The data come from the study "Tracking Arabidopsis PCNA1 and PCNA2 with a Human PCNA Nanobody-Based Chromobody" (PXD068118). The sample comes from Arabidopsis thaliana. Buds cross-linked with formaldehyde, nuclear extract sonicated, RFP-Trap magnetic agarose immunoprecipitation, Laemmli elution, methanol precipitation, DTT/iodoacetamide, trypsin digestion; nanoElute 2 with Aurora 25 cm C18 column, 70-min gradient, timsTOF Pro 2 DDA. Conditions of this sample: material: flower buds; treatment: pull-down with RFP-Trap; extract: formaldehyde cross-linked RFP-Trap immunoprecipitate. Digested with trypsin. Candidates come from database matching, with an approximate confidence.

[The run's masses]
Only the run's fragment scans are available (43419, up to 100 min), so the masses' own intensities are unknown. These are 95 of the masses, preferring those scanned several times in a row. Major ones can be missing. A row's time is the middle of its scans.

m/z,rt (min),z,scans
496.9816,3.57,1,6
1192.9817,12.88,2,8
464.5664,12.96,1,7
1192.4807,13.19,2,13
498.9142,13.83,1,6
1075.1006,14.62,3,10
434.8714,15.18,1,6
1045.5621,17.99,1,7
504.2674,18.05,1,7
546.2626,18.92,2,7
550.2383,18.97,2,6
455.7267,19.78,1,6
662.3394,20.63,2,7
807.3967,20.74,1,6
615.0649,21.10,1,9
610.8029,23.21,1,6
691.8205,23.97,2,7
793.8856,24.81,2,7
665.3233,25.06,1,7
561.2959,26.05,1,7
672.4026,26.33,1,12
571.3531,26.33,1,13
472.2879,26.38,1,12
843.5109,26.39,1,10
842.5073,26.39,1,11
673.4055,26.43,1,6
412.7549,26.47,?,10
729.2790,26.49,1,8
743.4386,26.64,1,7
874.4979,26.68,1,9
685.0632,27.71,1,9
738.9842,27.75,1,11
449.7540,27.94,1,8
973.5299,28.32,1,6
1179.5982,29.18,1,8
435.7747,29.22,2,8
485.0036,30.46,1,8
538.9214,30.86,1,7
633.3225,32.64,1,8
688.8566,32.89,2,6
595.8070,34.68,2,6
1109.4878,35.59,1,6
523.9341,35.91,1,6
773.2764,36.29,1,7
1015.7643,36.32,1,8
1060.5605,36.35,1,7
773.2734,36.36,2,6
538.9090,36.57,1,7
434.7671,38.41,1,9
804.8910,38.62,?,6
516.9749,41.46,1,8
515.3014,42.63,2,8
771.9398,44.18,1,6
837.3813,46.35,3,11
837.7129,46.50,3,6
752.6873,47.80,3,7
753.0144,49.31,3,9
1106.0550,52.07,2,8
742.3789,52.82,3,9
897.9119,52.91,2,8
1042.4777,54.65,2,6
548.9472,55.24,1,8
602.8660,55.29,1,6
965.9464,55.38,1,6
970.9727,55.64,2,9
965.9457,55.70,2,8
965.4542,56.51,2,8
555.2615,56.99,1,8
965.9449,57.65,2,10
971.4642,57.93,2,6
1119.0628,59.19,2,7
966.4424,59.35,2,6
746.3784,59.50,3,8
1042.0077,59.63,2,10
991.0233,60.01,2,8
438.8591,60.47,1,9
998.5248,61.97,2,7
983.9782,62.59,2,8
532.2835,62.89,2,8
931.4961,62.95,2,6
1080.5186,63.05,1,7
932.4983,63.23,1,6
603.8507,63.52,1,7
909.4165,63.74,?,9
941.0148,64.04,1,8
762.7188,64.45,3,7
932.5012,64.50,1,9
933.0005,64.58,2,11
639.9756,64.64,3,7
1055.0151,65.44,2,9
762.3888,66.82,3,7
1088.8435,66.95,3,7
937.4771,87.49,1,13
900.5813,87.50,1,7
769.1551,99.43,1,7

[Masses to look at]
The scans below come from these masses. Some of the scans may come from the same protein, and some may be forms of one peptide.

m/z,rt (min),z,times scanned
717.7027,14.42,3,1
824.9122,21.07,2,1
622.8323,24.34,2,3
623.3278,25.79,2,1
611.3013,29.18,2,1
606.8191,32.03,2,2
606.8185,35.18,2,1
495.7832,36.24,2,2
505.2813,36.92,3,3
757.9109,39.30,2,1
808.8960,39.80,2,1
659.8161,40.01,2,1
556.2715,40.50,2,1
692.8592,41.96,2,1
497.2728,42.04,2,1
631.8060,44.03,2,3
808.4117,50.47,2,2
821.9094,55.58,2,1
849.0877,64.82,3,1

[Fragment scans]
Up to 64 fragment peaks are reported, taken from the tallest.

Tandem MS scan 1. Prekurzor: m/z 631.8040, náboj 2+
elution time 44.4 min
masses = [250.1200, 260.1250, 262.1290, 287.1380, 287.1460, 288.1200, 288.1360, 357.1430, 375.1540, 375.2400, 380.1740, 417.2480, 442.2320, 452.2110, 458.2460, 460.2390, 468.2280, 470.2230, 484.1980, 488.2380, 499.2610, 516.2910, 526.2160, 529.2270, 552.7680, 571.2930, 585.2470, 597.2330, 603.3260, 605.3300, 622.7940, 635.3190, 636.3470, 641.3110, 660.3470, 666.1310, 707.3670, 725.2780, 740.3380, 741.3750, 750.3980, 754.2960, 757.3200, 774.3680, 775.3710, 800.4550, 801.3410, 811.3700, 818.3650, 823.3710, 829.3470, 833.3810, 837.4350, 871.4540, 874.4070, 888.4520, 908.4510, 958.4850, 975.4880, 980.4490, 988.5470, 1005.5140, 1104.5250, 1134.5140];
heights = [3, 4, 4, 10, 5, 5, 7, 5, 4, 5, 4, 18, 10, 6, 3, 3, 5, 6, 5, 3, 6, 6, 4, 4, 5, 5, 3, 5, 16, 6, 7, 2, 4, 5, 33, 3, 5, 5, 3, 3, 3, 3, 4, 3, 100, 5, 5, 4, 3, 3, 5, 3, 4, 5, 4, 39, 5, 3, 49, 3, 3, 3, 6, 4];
Leading candidate: SAESLDGWEIR
Conf.: almost certain, 99%
Next best: none close
Assignments: y3 (417.2480), y4 (603.3260), y5 (660.3470), y6 (775.3710), y7 (888.4520), y8 (975.4880), y9 (1104.5250), y9 2+ (552.7680), b3 (288.1200), b4 (375.1540), b5 (488.2380), b4-H2O (357.1430), b5-H2O (470.2230), b6-H2O (585.2470), a3 (260.1250), a5 (460.2390), prec-H2O 2+ (622.7940)

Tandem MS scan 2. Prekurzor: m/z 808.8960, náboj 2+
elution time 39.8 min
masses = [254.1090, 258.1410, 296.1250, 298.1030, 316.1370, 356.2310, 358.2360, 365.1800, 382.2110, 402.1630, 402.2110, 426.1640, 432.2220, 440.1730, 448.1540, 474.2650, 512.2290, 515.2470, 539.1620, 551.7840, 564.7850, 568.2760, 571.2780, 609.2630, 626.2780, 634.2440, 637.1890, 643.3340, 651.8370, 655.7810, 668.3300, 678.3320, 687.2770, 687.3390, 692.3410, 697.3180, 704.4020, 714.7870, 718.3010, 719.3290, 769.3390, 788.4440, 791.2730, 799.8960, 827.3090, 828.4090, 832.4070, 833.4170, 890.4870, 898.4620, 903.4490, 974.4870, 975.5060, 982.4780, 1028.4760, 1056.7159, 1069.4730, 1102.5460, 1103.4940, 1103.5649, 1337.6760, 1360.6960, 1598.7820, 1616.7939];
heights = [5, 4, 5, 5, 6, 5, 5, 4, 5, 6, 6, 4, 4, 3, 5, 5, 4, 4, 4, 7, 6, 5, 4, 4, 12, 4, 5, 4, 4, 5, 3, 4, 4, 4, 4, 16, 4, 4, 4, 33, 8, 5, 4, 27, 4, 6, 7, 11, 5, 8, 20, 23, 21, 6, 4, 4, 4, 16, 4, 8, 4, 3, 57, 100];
Leading candidate: QN(deam)ASLQAAITDAEQR
Conf.: almost certain, 98%
Next best: none close
Assignments: y3 (432.2220), y6 (719.3290), y7 (832.4070), y8 (903.4490), y9 (974.4870), y10 (1102.5460), y10 2+ (551.7840), y12 2+ (651.8370), b4 (402.1630), b5 (515.2470), b9 (898.4620), y12-NH3 2+ (643.3340), b3-NH3 (298.1030), b6-NH3 (626.2780), b7-NH3 (697.3180), b10-NH3 (982.4780), prec-H2O 2+ (799.8960), prec (1616.7939)

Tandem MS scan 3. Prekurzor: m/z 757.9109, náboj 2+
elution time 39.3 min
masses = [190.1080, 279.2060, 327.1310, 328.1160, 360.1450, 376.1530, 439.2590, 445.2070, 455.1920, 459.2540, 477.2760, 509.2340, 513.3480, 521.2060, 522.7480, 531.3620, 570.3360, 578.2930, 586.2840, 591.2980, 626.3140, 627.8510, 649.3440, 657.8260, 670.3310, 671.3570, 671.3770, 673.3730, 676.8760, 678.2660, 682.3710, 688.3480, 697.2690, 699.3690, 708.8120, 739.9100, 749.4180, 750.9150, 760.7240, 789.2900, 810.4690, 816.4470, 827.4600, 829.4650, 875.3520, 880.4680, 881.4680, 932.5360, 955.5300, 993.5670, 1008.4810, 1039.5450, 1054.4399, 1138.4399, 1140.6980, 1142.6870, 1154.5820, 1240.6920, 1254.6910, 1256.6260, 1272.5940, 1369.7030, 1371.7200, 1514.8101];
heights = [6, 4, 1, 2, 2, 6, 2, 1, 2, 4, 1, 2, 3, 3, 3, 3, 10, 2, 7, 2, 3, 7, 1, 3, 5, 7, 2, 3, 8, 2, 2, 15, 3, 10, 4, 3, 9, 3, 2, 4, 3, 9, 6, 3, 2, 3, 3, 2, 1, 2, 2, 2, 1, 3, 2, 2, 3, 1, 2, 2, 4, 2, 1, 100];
Leading candidate: YPDPLIKPN(deam)DTIK
Conf.: almost certain, 98%
Next best: none close
Assignments: y5 (591.2980), y6 (688.3480), y7 (816.4470), y10 2+ (570.3360), y11 (1254.6910), y11 2+ (627.8510), b3 (376.1530), b5 (586.2840), b6 (699.3690), b7 (827.4600), b9 (1039.5450), b10 (1154.5820), y6-H2O (670.3310), b4-H2O (455.1920), a6 (671.3770), prec (1514.8101), int(PN(deam)D) (328.1160)

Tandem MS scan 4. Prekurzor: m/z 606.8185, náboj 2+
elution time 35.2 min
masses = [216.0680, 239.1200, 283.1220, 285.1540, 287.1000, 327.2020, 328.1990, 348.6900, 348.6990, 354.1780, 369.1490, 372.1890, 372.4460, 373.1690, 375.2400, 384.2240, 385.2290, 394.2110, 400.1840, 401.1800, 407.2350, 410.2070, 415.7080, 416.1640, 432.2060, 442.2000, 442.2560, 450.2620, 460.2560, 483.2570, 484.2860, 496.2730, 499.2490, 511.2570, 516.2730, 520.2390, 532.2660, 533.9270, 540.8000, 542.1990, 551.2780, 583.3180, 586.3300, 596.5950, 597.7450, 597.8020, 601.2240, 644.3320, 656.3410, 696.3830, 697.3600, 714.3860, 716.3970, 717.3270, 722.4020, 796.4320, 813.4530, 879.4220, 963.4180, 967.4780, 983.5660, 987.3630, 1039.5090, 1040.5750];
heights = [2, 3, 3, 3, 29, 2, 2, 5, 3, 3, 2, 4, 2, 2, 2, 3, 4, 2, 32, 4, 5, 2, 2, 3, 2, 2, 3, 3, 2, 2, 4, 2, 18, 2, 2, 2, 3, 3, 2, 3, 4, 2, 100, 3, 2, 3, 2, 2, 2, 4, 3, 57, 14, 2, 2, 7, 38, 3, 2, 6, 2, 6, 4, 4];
Leading candidate: NGLDVQDPARK
Conf.: highly likely, 90%
Next best: none close
Assignments: y5 (586.3300), y6 (714.3860), y7 (813.4530), y7 2+ (407.2350), b3 (285.1540), b4 (400.1840), b5 (499.2490), y6-H2O (696.3830), y6-NH3 (697.3600), y6-H2O 2+ (348.6900), y7-NH3 (796.4320), a4 (372.1890)

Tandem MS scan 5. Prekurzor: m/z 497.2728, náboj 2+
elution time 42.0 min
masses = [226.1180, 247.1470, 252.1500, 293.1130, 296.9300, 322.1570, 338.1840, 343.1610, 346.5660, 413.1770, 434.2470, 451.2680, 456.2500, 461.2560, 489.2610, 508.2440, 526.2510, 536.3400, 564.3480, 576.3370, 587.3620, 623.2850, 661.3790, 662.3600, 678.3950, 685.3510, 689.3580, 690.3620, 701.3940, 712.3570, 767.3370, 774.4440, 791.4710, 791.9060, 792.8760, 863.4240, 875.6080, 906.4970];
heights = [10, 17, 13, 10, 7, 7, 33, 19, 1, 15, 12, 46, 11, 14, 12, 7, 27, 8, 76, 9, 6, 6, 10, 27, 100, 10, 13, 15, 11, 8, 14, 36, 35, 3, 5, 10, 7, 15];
Leading candidate: SDLNLLYR
Conf.: almost certain, 99%
Next best: none close
Assignments: y2 (338.1840), y3 (451.2680), y4 (564.3480), y5 (678.3950), y6 (791.4710), y7 (906.4970), y3-NH3 (434.2470), y5-NH3 (661.3790), y6-NH3 (774.4440), b5-NH3 (526.2510), int(DLN) (343.1610)

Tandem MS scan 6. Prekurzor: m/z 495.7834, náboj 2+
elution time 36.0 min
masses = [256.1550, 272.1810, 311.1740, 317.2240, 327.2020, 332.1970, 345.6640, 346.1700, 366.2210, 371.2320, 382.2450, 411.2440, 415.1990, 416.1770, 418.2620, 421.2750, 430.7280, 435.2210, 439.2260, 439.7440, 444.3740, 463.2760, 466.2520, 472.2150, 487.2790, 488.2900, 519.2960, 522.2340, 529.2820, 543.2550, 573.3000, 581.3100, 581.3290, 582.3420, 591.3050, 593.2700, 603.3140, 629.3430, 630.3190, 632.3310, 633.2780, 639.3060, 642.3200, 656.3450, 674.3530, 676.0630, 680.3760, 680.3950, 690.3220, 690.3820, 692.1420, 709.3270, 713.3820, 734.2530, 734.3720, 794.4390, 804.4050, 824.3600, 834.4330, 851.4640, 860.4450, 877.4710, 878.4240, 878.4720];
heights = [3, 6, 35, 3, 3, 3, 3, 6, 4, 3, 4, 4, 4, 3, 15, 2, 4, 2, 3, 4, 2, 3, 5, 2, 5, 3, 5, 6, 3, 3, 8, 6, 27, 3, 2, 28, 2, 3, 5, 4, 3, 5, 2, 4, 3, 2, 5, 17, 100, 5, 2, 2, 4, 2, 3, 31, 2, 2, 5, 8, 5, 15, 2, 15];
Leading candidate: (+26)-LGNVYTIGK
Conf.: highly likely, 90%
Next best: none close
Assignments: y3 (317.2240), y4 (418.2620), y5 (581.3290), y6 (680.3950), y7 (794.4390), y8 (851.4640), b3 (311.1740), b5 (573.3000), b6 (674.3530), y8-NH3 (834.4330), b6-H2O (656.3450), prec-NH3 2+ (487.2790), int(YTIG) (435.2210)

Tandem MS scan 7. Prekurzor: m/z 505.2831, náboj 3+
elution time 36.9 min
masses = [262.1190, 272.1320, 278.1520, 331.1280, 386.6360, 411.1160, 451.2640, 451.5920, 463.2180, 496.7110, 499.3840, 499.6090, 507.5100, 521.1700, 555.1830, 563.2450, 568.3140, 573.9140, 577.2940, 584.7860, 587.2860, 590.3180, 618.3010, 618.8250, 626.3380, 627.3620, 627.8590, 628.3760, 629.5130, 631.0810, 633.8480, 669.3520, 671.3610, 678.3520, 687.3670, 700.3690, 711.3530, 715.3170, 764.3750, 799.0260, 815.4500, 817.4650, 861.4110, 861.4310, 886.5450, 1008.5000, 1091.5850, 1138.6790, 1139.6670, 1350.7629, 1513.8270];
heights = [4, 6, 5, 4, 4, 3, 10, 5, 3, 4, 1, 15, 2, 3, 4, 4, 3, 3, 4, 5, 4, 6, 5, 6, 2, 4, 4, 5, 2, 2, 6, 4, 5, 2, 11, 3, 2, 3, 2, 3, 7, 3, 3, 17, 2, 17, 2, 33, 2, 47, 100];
Relative to scan 3, the neutral mass is about 0.98 Da lighter. Shifted by that mass, divided by the ion's charge: that scan's y5 to 590.3180, y6 to 687.3670, y7 to 815.4500, y11 2+ to 627.3620.
Leading candidate: YPDPLIKPNDTIK
Conf.: almost certain, 99%
Next best: none close
Assignments: y5 (590.3180), y6 (687.3670), y7 (815.4500), y10 (1138.6790), y11 2+ (627.3620), y12 (1350.7629), b10 2+ (577.2940), y6-H2O (669.3520), b11-H2O 2+ (618.8250), prec-NH3 3+ (499.6090), prec (1513.8270), y11 2+ isotope (627.8590)

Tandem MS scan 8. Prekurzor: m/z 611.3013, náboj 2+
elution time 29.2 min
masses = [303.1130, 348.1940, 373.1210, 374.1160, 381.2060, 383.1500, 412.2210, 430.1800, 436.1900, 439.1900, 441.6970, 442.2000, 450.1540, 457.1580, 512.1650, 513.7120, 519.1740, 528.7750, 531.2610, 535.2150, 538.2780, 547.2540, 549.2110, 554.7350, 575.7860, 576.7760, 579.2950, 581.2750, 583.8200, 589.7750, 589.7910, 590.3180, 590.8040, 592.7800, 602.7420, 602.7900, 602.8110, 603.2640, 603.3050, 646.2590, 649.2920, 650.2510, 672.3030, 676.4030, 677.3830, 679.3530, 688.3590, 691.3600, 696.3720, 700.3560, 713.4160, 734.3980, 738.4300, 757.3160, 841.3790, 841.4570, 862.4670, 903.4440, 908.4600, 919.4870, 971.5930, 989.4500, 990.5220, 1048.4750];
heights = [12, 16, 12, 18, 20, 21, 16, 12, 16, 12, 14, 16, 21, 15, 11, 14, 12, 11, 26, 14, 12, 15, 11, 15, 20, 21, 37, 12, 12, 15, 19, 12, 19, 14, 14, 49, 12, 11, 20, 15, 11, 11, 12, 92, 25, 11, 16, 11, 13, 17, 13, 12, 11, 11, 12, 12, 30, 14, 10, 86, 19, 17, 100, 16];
Leading candidate: AC(cam)AGGEPVVSFK
Conf.: almost certain, 99%
Next best: none close
Assignments: y3 (381.2060), y6 (676.4030), y8 (862.4670), y9 (919.4870), y10 (990.5220), y11 2+ (575.7860), b3 (303.1130), b9 (841.3790), prec-NH3 2+ (602.7900)

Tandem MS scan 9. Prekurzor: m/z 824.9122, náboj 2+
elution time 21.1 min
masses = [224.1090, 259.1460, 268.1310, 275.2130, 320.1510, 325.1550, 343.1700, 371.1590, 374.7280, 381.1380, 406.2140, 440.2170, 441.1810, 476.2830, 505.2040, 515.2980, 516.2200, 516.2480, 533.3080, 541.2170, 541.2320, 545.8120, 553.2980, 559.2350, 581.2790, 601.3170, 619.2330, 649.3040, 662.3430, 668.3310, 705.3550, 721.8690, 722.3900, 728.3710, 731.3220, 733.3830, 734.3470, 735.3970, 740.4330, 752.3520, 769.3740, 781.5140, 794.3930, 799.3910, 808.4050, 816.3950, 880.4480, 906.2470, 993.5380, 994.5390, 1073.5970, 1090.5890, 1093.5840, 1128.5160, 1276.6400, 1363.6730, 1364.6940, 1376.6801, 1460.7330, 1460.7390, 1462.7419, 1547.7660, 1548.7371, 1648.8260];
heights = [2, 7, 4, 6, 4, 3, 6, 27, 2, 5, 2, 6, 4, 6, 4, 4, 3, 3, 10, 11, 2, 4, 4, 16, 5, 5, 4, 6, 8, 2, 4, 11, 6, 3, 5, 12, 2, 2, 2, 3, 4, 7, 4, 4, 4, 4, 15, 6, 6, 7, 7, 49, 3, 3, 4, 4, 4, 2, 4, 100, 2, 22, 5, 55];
Leading candidate: TSPSGEPIFAEGSNKK
Conf.: almost certain, 99%
Next best: none close
Assignments: y2 (275.2130), y4 (476.2830), y5 (533.3080), y6 (662.3430), y7 (733.3830), y8 (880.4480), y9 (993.5380), y10 (1090.5890), y12 (1276.6400), y13 (1363.6730), y14 (1460.7390), y15 (1547.7660), b6 (559.2350), b8 (769.3740), y5-H2O (515.2980), y11-H2O 2+ (601.3170), y14-H2O 2+ (721.8690), b3-H2O (268.1310), b6-H2O (541.2320), prec-NH3 2+ (816.3950), prec (1648.8260), int(PSGE) (371.1590), y9 isotope (994.5390)

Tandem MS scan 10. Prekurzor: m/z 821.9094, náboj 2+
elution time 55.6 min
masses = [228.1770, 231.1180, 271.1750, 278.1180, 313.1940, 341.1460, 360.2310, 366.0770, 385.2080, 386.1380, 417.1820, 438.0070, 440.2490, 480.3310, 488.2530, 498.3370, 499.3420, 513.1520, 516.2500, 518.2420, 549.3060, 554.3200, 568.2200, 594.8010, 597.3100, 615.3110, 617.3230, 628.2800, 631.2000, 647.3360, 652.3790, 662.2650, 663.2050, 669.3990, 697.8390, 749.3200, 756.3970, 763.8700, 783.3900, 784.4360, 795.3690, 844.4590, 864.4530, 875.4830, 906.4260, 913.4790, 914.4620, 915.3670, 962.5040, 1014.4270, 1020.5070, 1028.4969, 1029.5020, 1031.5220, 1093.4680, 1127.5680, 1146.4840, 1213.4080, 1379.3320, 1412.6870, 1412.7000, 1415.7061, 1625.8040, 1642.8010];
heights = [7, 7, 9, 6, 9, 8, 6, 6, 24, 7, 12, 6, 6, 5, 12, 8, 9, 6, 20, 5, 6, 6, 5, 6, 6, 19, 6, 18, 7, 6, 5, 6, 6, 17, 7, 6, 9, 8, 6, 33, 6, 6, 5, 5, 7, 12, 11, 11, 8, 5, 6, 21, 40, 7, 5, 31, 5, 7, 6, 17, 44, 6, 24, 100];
Leading candidate: MVN(deam)GLVDEDGNPLLR
Conf.: highly likely, 95%
Next best: none close
Assignments: y4 (498.3370), y6 (669.3990), y7 (784.4360), y8 (913.4790), y9 (1028.4969), y10 (1127.5680), y13 (1412.7000), y14 2+ (756.3970), b2 (231.1180), b5 (516.2500), b6 (615.3110), y2-NH3 (271.1750), y4-H2O (480.3310), y6-NH3 (652.3790), y13-H2O 2+ (697.8390), b4-NH3 (386.1380), b6-H2O (597.3100), b10-NH3 (1014.4270), a5 (488.2530), prec (1642.8010), int(VN(deam)GL) (385.2080)

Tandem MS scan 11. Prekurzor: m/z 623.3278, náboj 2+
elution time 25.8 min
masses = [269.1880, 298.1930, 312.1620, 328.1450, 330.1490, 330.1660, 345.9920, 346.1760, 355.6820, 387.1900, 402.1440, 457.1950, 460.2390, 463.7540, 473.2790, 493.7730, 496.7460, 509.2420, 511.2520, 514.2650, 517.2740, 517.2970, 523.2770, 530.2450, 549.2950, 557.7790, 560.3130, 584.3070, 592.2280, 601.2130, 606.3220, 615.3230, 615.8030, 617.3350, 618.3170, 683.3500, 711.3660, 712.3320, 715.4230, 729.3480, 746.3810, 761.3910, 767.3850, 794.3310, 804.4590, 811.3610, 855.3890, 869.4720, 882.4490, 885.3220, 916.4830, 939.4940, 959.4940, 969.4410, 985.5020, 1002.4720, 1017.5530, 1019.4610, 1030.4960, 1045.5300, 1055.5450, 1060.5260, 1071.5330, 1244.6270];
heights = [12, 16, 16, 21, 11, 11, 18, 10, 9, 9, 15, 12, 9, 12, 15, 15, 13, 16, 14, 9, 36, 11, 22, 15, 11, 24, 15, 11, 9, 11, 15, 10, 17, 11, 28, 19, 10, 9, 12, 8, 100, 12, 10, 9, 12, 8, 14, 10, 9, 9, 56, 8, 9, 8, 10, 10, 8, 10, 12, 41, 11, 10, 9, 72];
Leading candidate: SLEGLQTNVQ(deam)R
Conf.: about even, 50%
Next best: SLEGLQTN(deam)VQR (about even, 45%)
Too few site-determining ions to place the modification firmly.
Assignments under the best match: y4 (517.2740), y5 (618.3170), y6 (746.3810), y8 (916.4830), y9 (1045.5300), b3 (330.1660), b4 (387.1900), b10 (1071.5330), y6-NH3 (729.3480), y9-H2O 2+ (514.2650), b7-H2O (711.3660)

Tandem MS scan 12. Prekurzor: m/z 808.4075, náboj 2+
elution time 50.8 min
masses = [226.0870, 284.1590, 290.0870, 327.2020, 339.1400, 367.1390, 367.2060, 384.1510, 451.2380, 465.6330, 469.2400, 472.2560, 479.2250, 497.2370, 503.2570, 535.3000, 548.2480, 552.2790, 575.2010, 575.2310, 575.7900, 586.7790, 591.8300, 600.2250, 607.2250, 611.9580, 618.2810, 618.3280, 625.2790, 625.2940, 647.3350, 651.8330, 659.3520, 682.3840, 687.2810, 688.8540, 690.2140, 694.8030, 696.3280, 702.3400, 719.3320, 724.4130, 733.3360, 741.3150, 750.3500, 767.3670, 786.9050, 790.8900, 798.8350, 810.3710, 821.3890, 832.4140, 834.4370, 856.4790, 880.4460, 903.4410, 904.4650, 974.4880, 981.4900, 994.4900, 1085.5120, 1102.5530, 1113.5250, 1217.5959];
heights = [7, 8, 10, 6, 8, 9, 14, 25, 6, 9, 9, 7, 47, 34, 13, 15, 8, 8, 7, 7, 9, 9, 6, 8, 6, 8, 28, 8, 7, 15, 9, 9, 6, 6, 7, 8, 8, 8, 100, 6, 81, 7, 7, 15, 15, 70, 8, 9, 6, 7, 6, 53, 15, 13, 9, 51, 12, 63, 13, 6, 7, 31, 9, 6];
Against scan 2, this peptide measures about 0.98 Da lighter. Shared peaks include scan 2's y6, y7, y8, y9, y10 and y12 2+.
Leading candidate: QNASLQAAITDAEQR
Conf.: almost certain, 99%
Next best: none close
Assignments: y4 (503.2570), y5 (618.2810), y6 (719.3320), y7 (832.4140), y8 (903.4410), y9 (974.4880), y10 (1102.5530), y12 2+ (651.8330), y10-NH3 (1085.5120), b4-NH3 (384.1510), b5-NH3 (497.2370), b6-NH3 (625.2940), b7-NH3 (696.3280), b8-NH3 (767.3670), b9-NH3 (880.4460), b10-NH3 (981.4900)

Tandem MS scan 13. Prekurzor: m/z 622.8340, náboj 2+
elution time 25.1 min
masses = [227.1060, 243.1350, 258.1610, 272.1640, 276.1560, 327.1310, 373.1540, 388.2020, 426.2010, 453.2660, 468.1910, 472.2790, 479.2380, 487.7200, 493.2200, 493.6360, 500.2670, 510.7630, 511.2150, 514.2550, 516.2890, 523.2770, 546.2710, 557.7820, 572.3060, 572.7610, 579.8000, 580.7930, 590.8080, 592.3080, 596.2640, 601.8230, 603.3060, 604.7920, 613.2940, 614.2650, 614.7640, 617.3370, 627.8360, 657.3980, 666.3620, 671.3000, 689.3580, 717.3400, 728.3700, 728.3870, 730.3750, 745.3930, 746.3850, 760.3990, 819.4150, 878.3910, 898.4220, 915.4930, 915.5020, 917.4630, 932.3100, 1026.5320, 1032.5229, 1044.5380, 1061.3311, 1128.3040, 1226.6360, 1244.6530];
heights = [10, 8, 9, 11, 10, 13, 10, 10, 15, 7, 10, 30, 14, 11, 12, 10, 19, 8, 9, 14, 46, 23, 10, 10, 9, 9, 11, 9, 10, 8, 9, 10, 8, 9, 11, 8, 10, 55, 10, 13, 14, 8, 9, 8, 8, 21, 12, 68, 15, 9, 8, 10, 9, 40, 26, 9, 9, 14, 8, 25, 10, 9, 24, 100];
Leading candidate: SLEGLQTNVQR
Conf.: almost certain, 99%
Next best: none close
Assignments: y4 (516.2890), y5 (617.3370), y6 (745.3930), y8 (915.5020), y9 (1044.5380), b5 (500.2670), y6-NH3 (728.3700), y9-H2O (1026.5320), y9-NH3 2+ (514.2550), a5 (472.2790), prec (1244.6530)

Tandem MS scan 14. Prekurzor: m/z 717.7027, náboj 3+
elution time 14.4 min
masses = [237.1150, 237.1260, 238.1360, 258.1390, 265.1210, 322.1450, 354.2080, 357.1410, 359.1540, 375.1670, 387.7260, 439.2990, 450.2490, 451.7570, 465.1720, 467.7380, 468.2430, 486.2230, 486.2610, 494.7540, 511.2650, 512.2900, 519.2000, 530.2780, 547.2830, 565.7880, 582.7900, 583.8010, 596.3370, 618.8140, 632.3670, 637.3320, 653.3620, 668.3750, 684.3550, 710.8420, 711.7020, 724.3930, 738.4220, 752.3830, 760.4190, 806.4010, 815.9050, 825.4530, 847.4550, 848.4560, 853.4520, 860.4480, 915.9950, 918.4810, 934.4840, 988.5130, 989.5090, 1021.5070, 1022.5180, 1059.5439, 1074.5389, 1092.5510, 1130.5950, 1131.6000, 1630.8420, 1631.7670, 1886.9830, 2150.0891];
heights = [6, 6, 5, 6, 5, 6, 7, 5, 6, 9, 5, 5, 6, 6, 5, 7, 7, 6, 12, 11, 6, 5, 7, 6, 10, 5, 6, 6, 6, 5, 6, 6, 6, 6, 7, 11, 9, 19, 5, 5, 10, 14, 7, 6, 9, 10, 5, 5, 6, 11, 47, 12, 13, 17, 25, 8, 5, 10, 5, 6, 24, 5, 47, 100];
Leading candidate: TYGAKPIEGAAASSSQEEVKK
Conf.: almost certain, 99%
Next best: none close
Assignments: y5 (632.3670), y6 (760.4190), y7 (847.4550), y8 (934.4840), y8 2+ (467.7380), y9 (1021.5070), y9 2+ (511.2650), y10 (1092.5510), y14 2+ (710.8420), y16 (1630.8420), y16 2+ (815.9050), y19 (1886.9830), b2 (265.1210), b3 (322.1450), b8 (860.4480), b10 (988.5130), b10 2+ (494.7540), b11 (1059.5439), b11 2+ (530.2780), b12 (1130.5950), b12 2+ (565.7880), y10-H2O (1074.5389), y13-H2O 2+ (637.3320), b4-H2O (375.1670), b17-NH3 (1631.7670), a2 (237.1260), prec-H2O 3+ (711.7020), int(PIEGA) (468.2430), int(QEEV) (486.2230), b10 isotope (989.5090), b12 isotope (1131.6000)

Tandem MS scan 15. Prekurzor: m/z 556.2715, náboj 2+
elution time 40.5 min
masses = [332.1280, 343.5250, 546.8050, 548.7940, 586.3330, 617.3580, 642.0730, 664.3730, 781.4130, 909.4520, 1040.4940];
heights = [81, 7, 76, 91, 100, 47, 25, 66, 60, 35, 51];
Leading candidate: AMEYLDEIK
Conf.: almost certain, 99%
Next best: none close
Assignments: y5 (617.3580), y7 (909.4520), y8 (1040.4940), b3 (332.1280)

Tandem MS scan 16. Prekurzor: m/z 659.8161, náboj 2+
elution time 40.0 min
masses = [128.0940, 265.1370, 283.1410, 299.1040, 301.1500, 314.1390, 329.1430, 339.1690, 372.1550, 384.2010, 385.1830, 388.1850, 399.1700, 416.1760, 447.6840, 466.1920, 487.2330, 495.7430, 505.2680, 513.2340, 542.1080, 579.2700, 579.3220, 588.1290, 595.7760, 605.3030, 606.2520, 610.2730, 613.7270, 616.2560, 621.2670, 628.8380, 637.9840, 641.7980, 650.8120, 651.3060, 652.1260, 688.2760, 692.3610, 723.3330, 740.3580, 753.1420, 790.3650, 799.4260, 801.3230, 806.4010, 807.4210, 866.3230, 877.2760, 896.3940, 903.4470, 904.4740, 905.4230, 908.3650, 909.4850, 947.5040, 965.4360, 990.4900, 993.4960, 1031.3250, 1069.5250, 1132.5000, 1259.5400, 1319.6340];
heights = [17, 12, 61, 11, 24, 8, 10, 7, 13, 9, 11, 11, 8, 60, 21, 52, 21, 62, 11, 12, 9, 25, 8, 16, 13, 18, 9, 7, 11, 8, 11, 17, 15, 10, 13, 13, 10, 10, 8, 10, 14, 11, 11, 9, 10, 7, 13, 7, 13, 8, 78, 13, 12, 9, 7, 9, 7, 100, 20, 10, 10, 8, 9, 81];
Leading candidate: GDGVSPNLIMC(cam)R
Conf.: almost certain, 99%
Next best: none close
Assignments: y3 (466.1920), y4 (579.2700), y5 (692.3610), y6 (806.4010), y7 (903.4470), y8 (990.4900), y8 2+ (495.7430), b4 (329.1430), b5 (416.1760), b6 (513.2340), b8 (740.3580), y8-NH3 2+ (487.2330), b8-NH3 (723.3330), a4 (301.1500), a5 (388.1850), prec-H2O 2+ (650.8120), prec-NH3 2+ (651.3060)

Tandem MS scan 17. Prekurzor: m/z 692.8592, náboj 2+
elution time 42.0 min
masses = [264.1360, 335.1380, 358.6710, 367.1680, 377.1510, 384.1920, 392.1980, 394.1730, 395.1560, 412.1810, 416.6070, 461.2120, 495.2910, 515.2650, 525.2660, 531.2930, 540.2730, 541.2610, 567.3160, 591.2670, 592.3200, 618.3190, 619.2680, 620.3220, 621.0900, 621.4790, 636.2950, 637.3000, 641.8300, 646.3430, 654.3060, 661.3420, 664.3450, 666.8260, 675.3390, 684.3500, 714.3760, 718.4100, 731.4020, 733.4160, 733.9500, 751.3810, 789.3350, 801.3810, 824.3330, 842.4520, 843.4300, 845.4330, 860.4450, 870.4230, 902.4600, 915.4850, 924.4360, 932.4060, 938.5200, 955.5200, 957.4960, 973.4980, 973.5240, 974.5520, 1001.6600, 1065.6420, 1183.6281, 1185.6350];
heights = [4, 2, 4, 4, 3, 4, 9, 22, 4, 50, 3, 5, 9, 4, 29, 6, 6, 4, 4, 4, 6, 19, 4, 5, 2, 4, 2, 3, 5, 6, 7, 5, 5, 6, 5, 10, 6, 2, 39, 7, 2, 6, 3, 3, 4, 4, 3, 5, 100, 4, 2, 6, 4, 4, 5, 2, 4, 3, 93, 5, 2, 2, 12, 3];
Leading candidate: no reliable match

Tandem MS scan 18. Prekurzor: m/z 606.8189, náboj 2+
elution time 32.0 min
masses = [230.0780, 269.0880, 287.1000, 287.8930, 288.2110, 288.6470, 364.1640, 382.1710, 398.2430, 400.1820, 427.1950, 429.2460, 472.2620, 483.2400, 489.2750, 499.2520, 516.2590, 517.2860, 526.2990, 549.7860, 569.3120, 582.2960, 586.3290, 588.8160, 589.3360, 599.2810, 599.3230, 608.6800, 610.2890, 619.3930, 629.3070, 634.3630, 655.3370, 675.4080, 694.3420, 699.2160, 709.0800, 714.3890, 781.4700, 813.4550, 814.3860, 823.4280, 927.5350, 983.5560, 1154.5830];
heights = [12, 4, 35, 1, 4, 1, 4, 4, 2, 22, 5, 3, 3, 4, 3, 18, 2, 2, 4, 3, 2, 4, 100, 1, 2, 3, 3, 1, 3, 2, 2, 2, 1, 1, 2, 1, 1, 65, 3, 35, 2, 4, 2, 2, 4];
Same precursor as scan 4, but 3 min earlier. Recurring here: that scan's b4, b5, y5, y6 and y7.
Leading candidate: NGLDVQDPARK
Conf.: more likely than not, 80%
Next best: NGLDVQPDARK (less likely, 5%); NGDLVQDPARK (less likely, 5%)
The peaks leave doubt about the order of one residue pair.
Assignments under the best match: y5 (586.3290), y6 (714.3890), y7 (813.4550), b4 (400.1820), b5 (499.2520), b4-H2O (382.1710)

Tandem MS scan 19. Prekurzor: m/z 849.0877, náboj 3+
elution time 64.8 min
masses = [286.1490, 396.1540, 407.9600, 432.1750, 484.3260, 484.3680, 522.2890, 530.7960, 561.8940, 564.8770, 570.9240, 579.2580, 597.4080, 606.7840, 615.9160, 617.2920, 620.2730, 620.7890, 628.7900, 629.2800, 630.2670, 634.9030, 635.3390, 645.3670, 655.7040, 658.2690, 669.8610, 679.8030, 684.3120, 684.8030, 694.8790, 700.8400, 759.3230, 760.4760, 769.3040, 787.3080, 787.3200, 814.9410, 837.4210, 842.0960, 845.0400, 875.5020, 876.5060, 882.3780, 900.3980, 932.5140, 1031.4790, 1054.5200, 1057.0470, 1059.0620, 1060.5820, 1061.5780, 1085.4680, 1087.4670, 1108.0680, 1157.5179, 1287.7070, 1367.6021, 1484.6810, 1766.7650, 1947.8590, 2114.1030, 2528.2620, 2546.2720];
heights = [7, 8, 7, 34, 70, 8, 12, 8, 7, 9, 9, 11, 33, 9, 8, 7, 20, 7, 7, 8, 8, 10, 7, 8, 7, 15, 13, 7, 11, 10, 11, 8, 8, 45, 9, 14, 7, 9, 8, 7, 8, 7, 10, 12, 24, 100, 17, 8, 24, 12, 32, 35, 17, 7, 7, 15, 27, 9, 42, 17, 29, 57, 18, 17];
Leading candidate: AGDSTPEELANATQVQGDYLPIVR picked at isotope +1
Conf.: more likely than not, 75%
Next best: AGDSTPEELAN(deam)ATQVQGDYLPIVR (less likely, 10%); something else (less likely, 15%)
Deamidation and a 13C precursor both add about 1 Da.
Assignments under the best match: y4 (484.3260), y5 (597.4080), y6 (760.4760), y7 (875.5020), y8 (932.5140), y9 (1060.5820), y9 2+ (530.7960), y11 (1287.7070), y12 2+ (694.8790), y19 2+ (1057.0470), b5 (432.1750), b7 (658.2690), b8 (787.3080), b9 (900.3980), b11 (1085.4680), b15 (1484.6810), b19 (1947.8590), y9-NH3 2+ (522.2890), b8-H2O (769.3040), b9-H2O (882.3780), b14-H2O (1367.6021), b18-H2O (1766.7650), y7 isotope (876.5060), y9 isotope (1061.5780)

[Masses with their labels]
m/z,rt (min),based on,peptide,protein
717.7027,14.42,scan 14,TYGAKPIEGAAASSSQEEVKK,Signal recognition particle subunit SRP72 (Q9FXD4)
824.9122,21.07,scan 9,TSPSGEPIFAEGSNKK,SBT3.13
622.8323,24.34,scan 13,SLEGLQTNVQR,RPL13B
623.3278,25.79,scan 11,SLEGLQTNVQ(deam)R (site uncertain),RPL13B
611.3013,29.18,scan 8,AC(cam)AGGEPVVSFK,MRL1
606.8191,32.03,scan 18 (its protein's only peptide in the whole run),NGLDVQDPARK (uncertain),"PUB5, if the peptide is right (rests on one peptide)"
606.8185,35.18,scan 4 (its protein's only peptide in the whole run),NGLDVQDPARK,PUB5 (rests on one peptide)
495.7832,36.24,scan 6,(+26)-LGNVYTIGK,RPS4A (or a close relative)
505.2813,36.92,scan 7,YPDPLIKPNDTIK,RPS4A (or a close relative)
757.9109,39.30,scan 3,YPDPLIKPN(deam)DTIK,RPS4A (or a close relative)
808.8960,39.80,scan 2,QN(deam)ASLQAAITDAEQR,-
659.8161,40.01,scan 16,GDGVSPNLIMC(cam)R,MRL1
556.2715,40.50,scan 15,AMEYLDEIK,MRL1
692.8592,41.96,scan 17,no label,-
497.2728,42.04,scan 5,SDLNLLYR,G6PD1
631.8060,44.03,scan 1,SAESLDGWEIR,HCF173
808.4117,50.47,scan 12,QNASLQAAITDAEQR,-
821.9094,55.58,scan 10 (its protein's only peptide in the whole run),MVN(deam)GLVDEDGNPLLR,RH22 (rests on one peptide)
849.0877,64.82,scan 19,AGDSTPEELANATQVQGDYLPIVR picked at isotope +1 (uncertain),RPL13B

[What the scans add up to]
- Scans 3, 6 and 7: 2 peptides of Small ribosomal subunit protein eS4z (RPS4A, Q93VH9). These scans cover residues 149-161 and 222-230 of its 261 residues. Each could also come from a close relative.
- Scans 8, 15 and 16: 3 peptides of Pentatricopeptide repeat-containing protein MRL1, chloroplastic (MRL1, Q0WLC6). These scans cover residues 768-776, 812-823 and 836-847 of its 1089 residues.
- Scans 11, 13 and 19: 2 peptides of Large ribosomal subunit protein eL13z (RPL13B, P41127). These scans cover residues 104-114 and 134-157 of its 206 residues.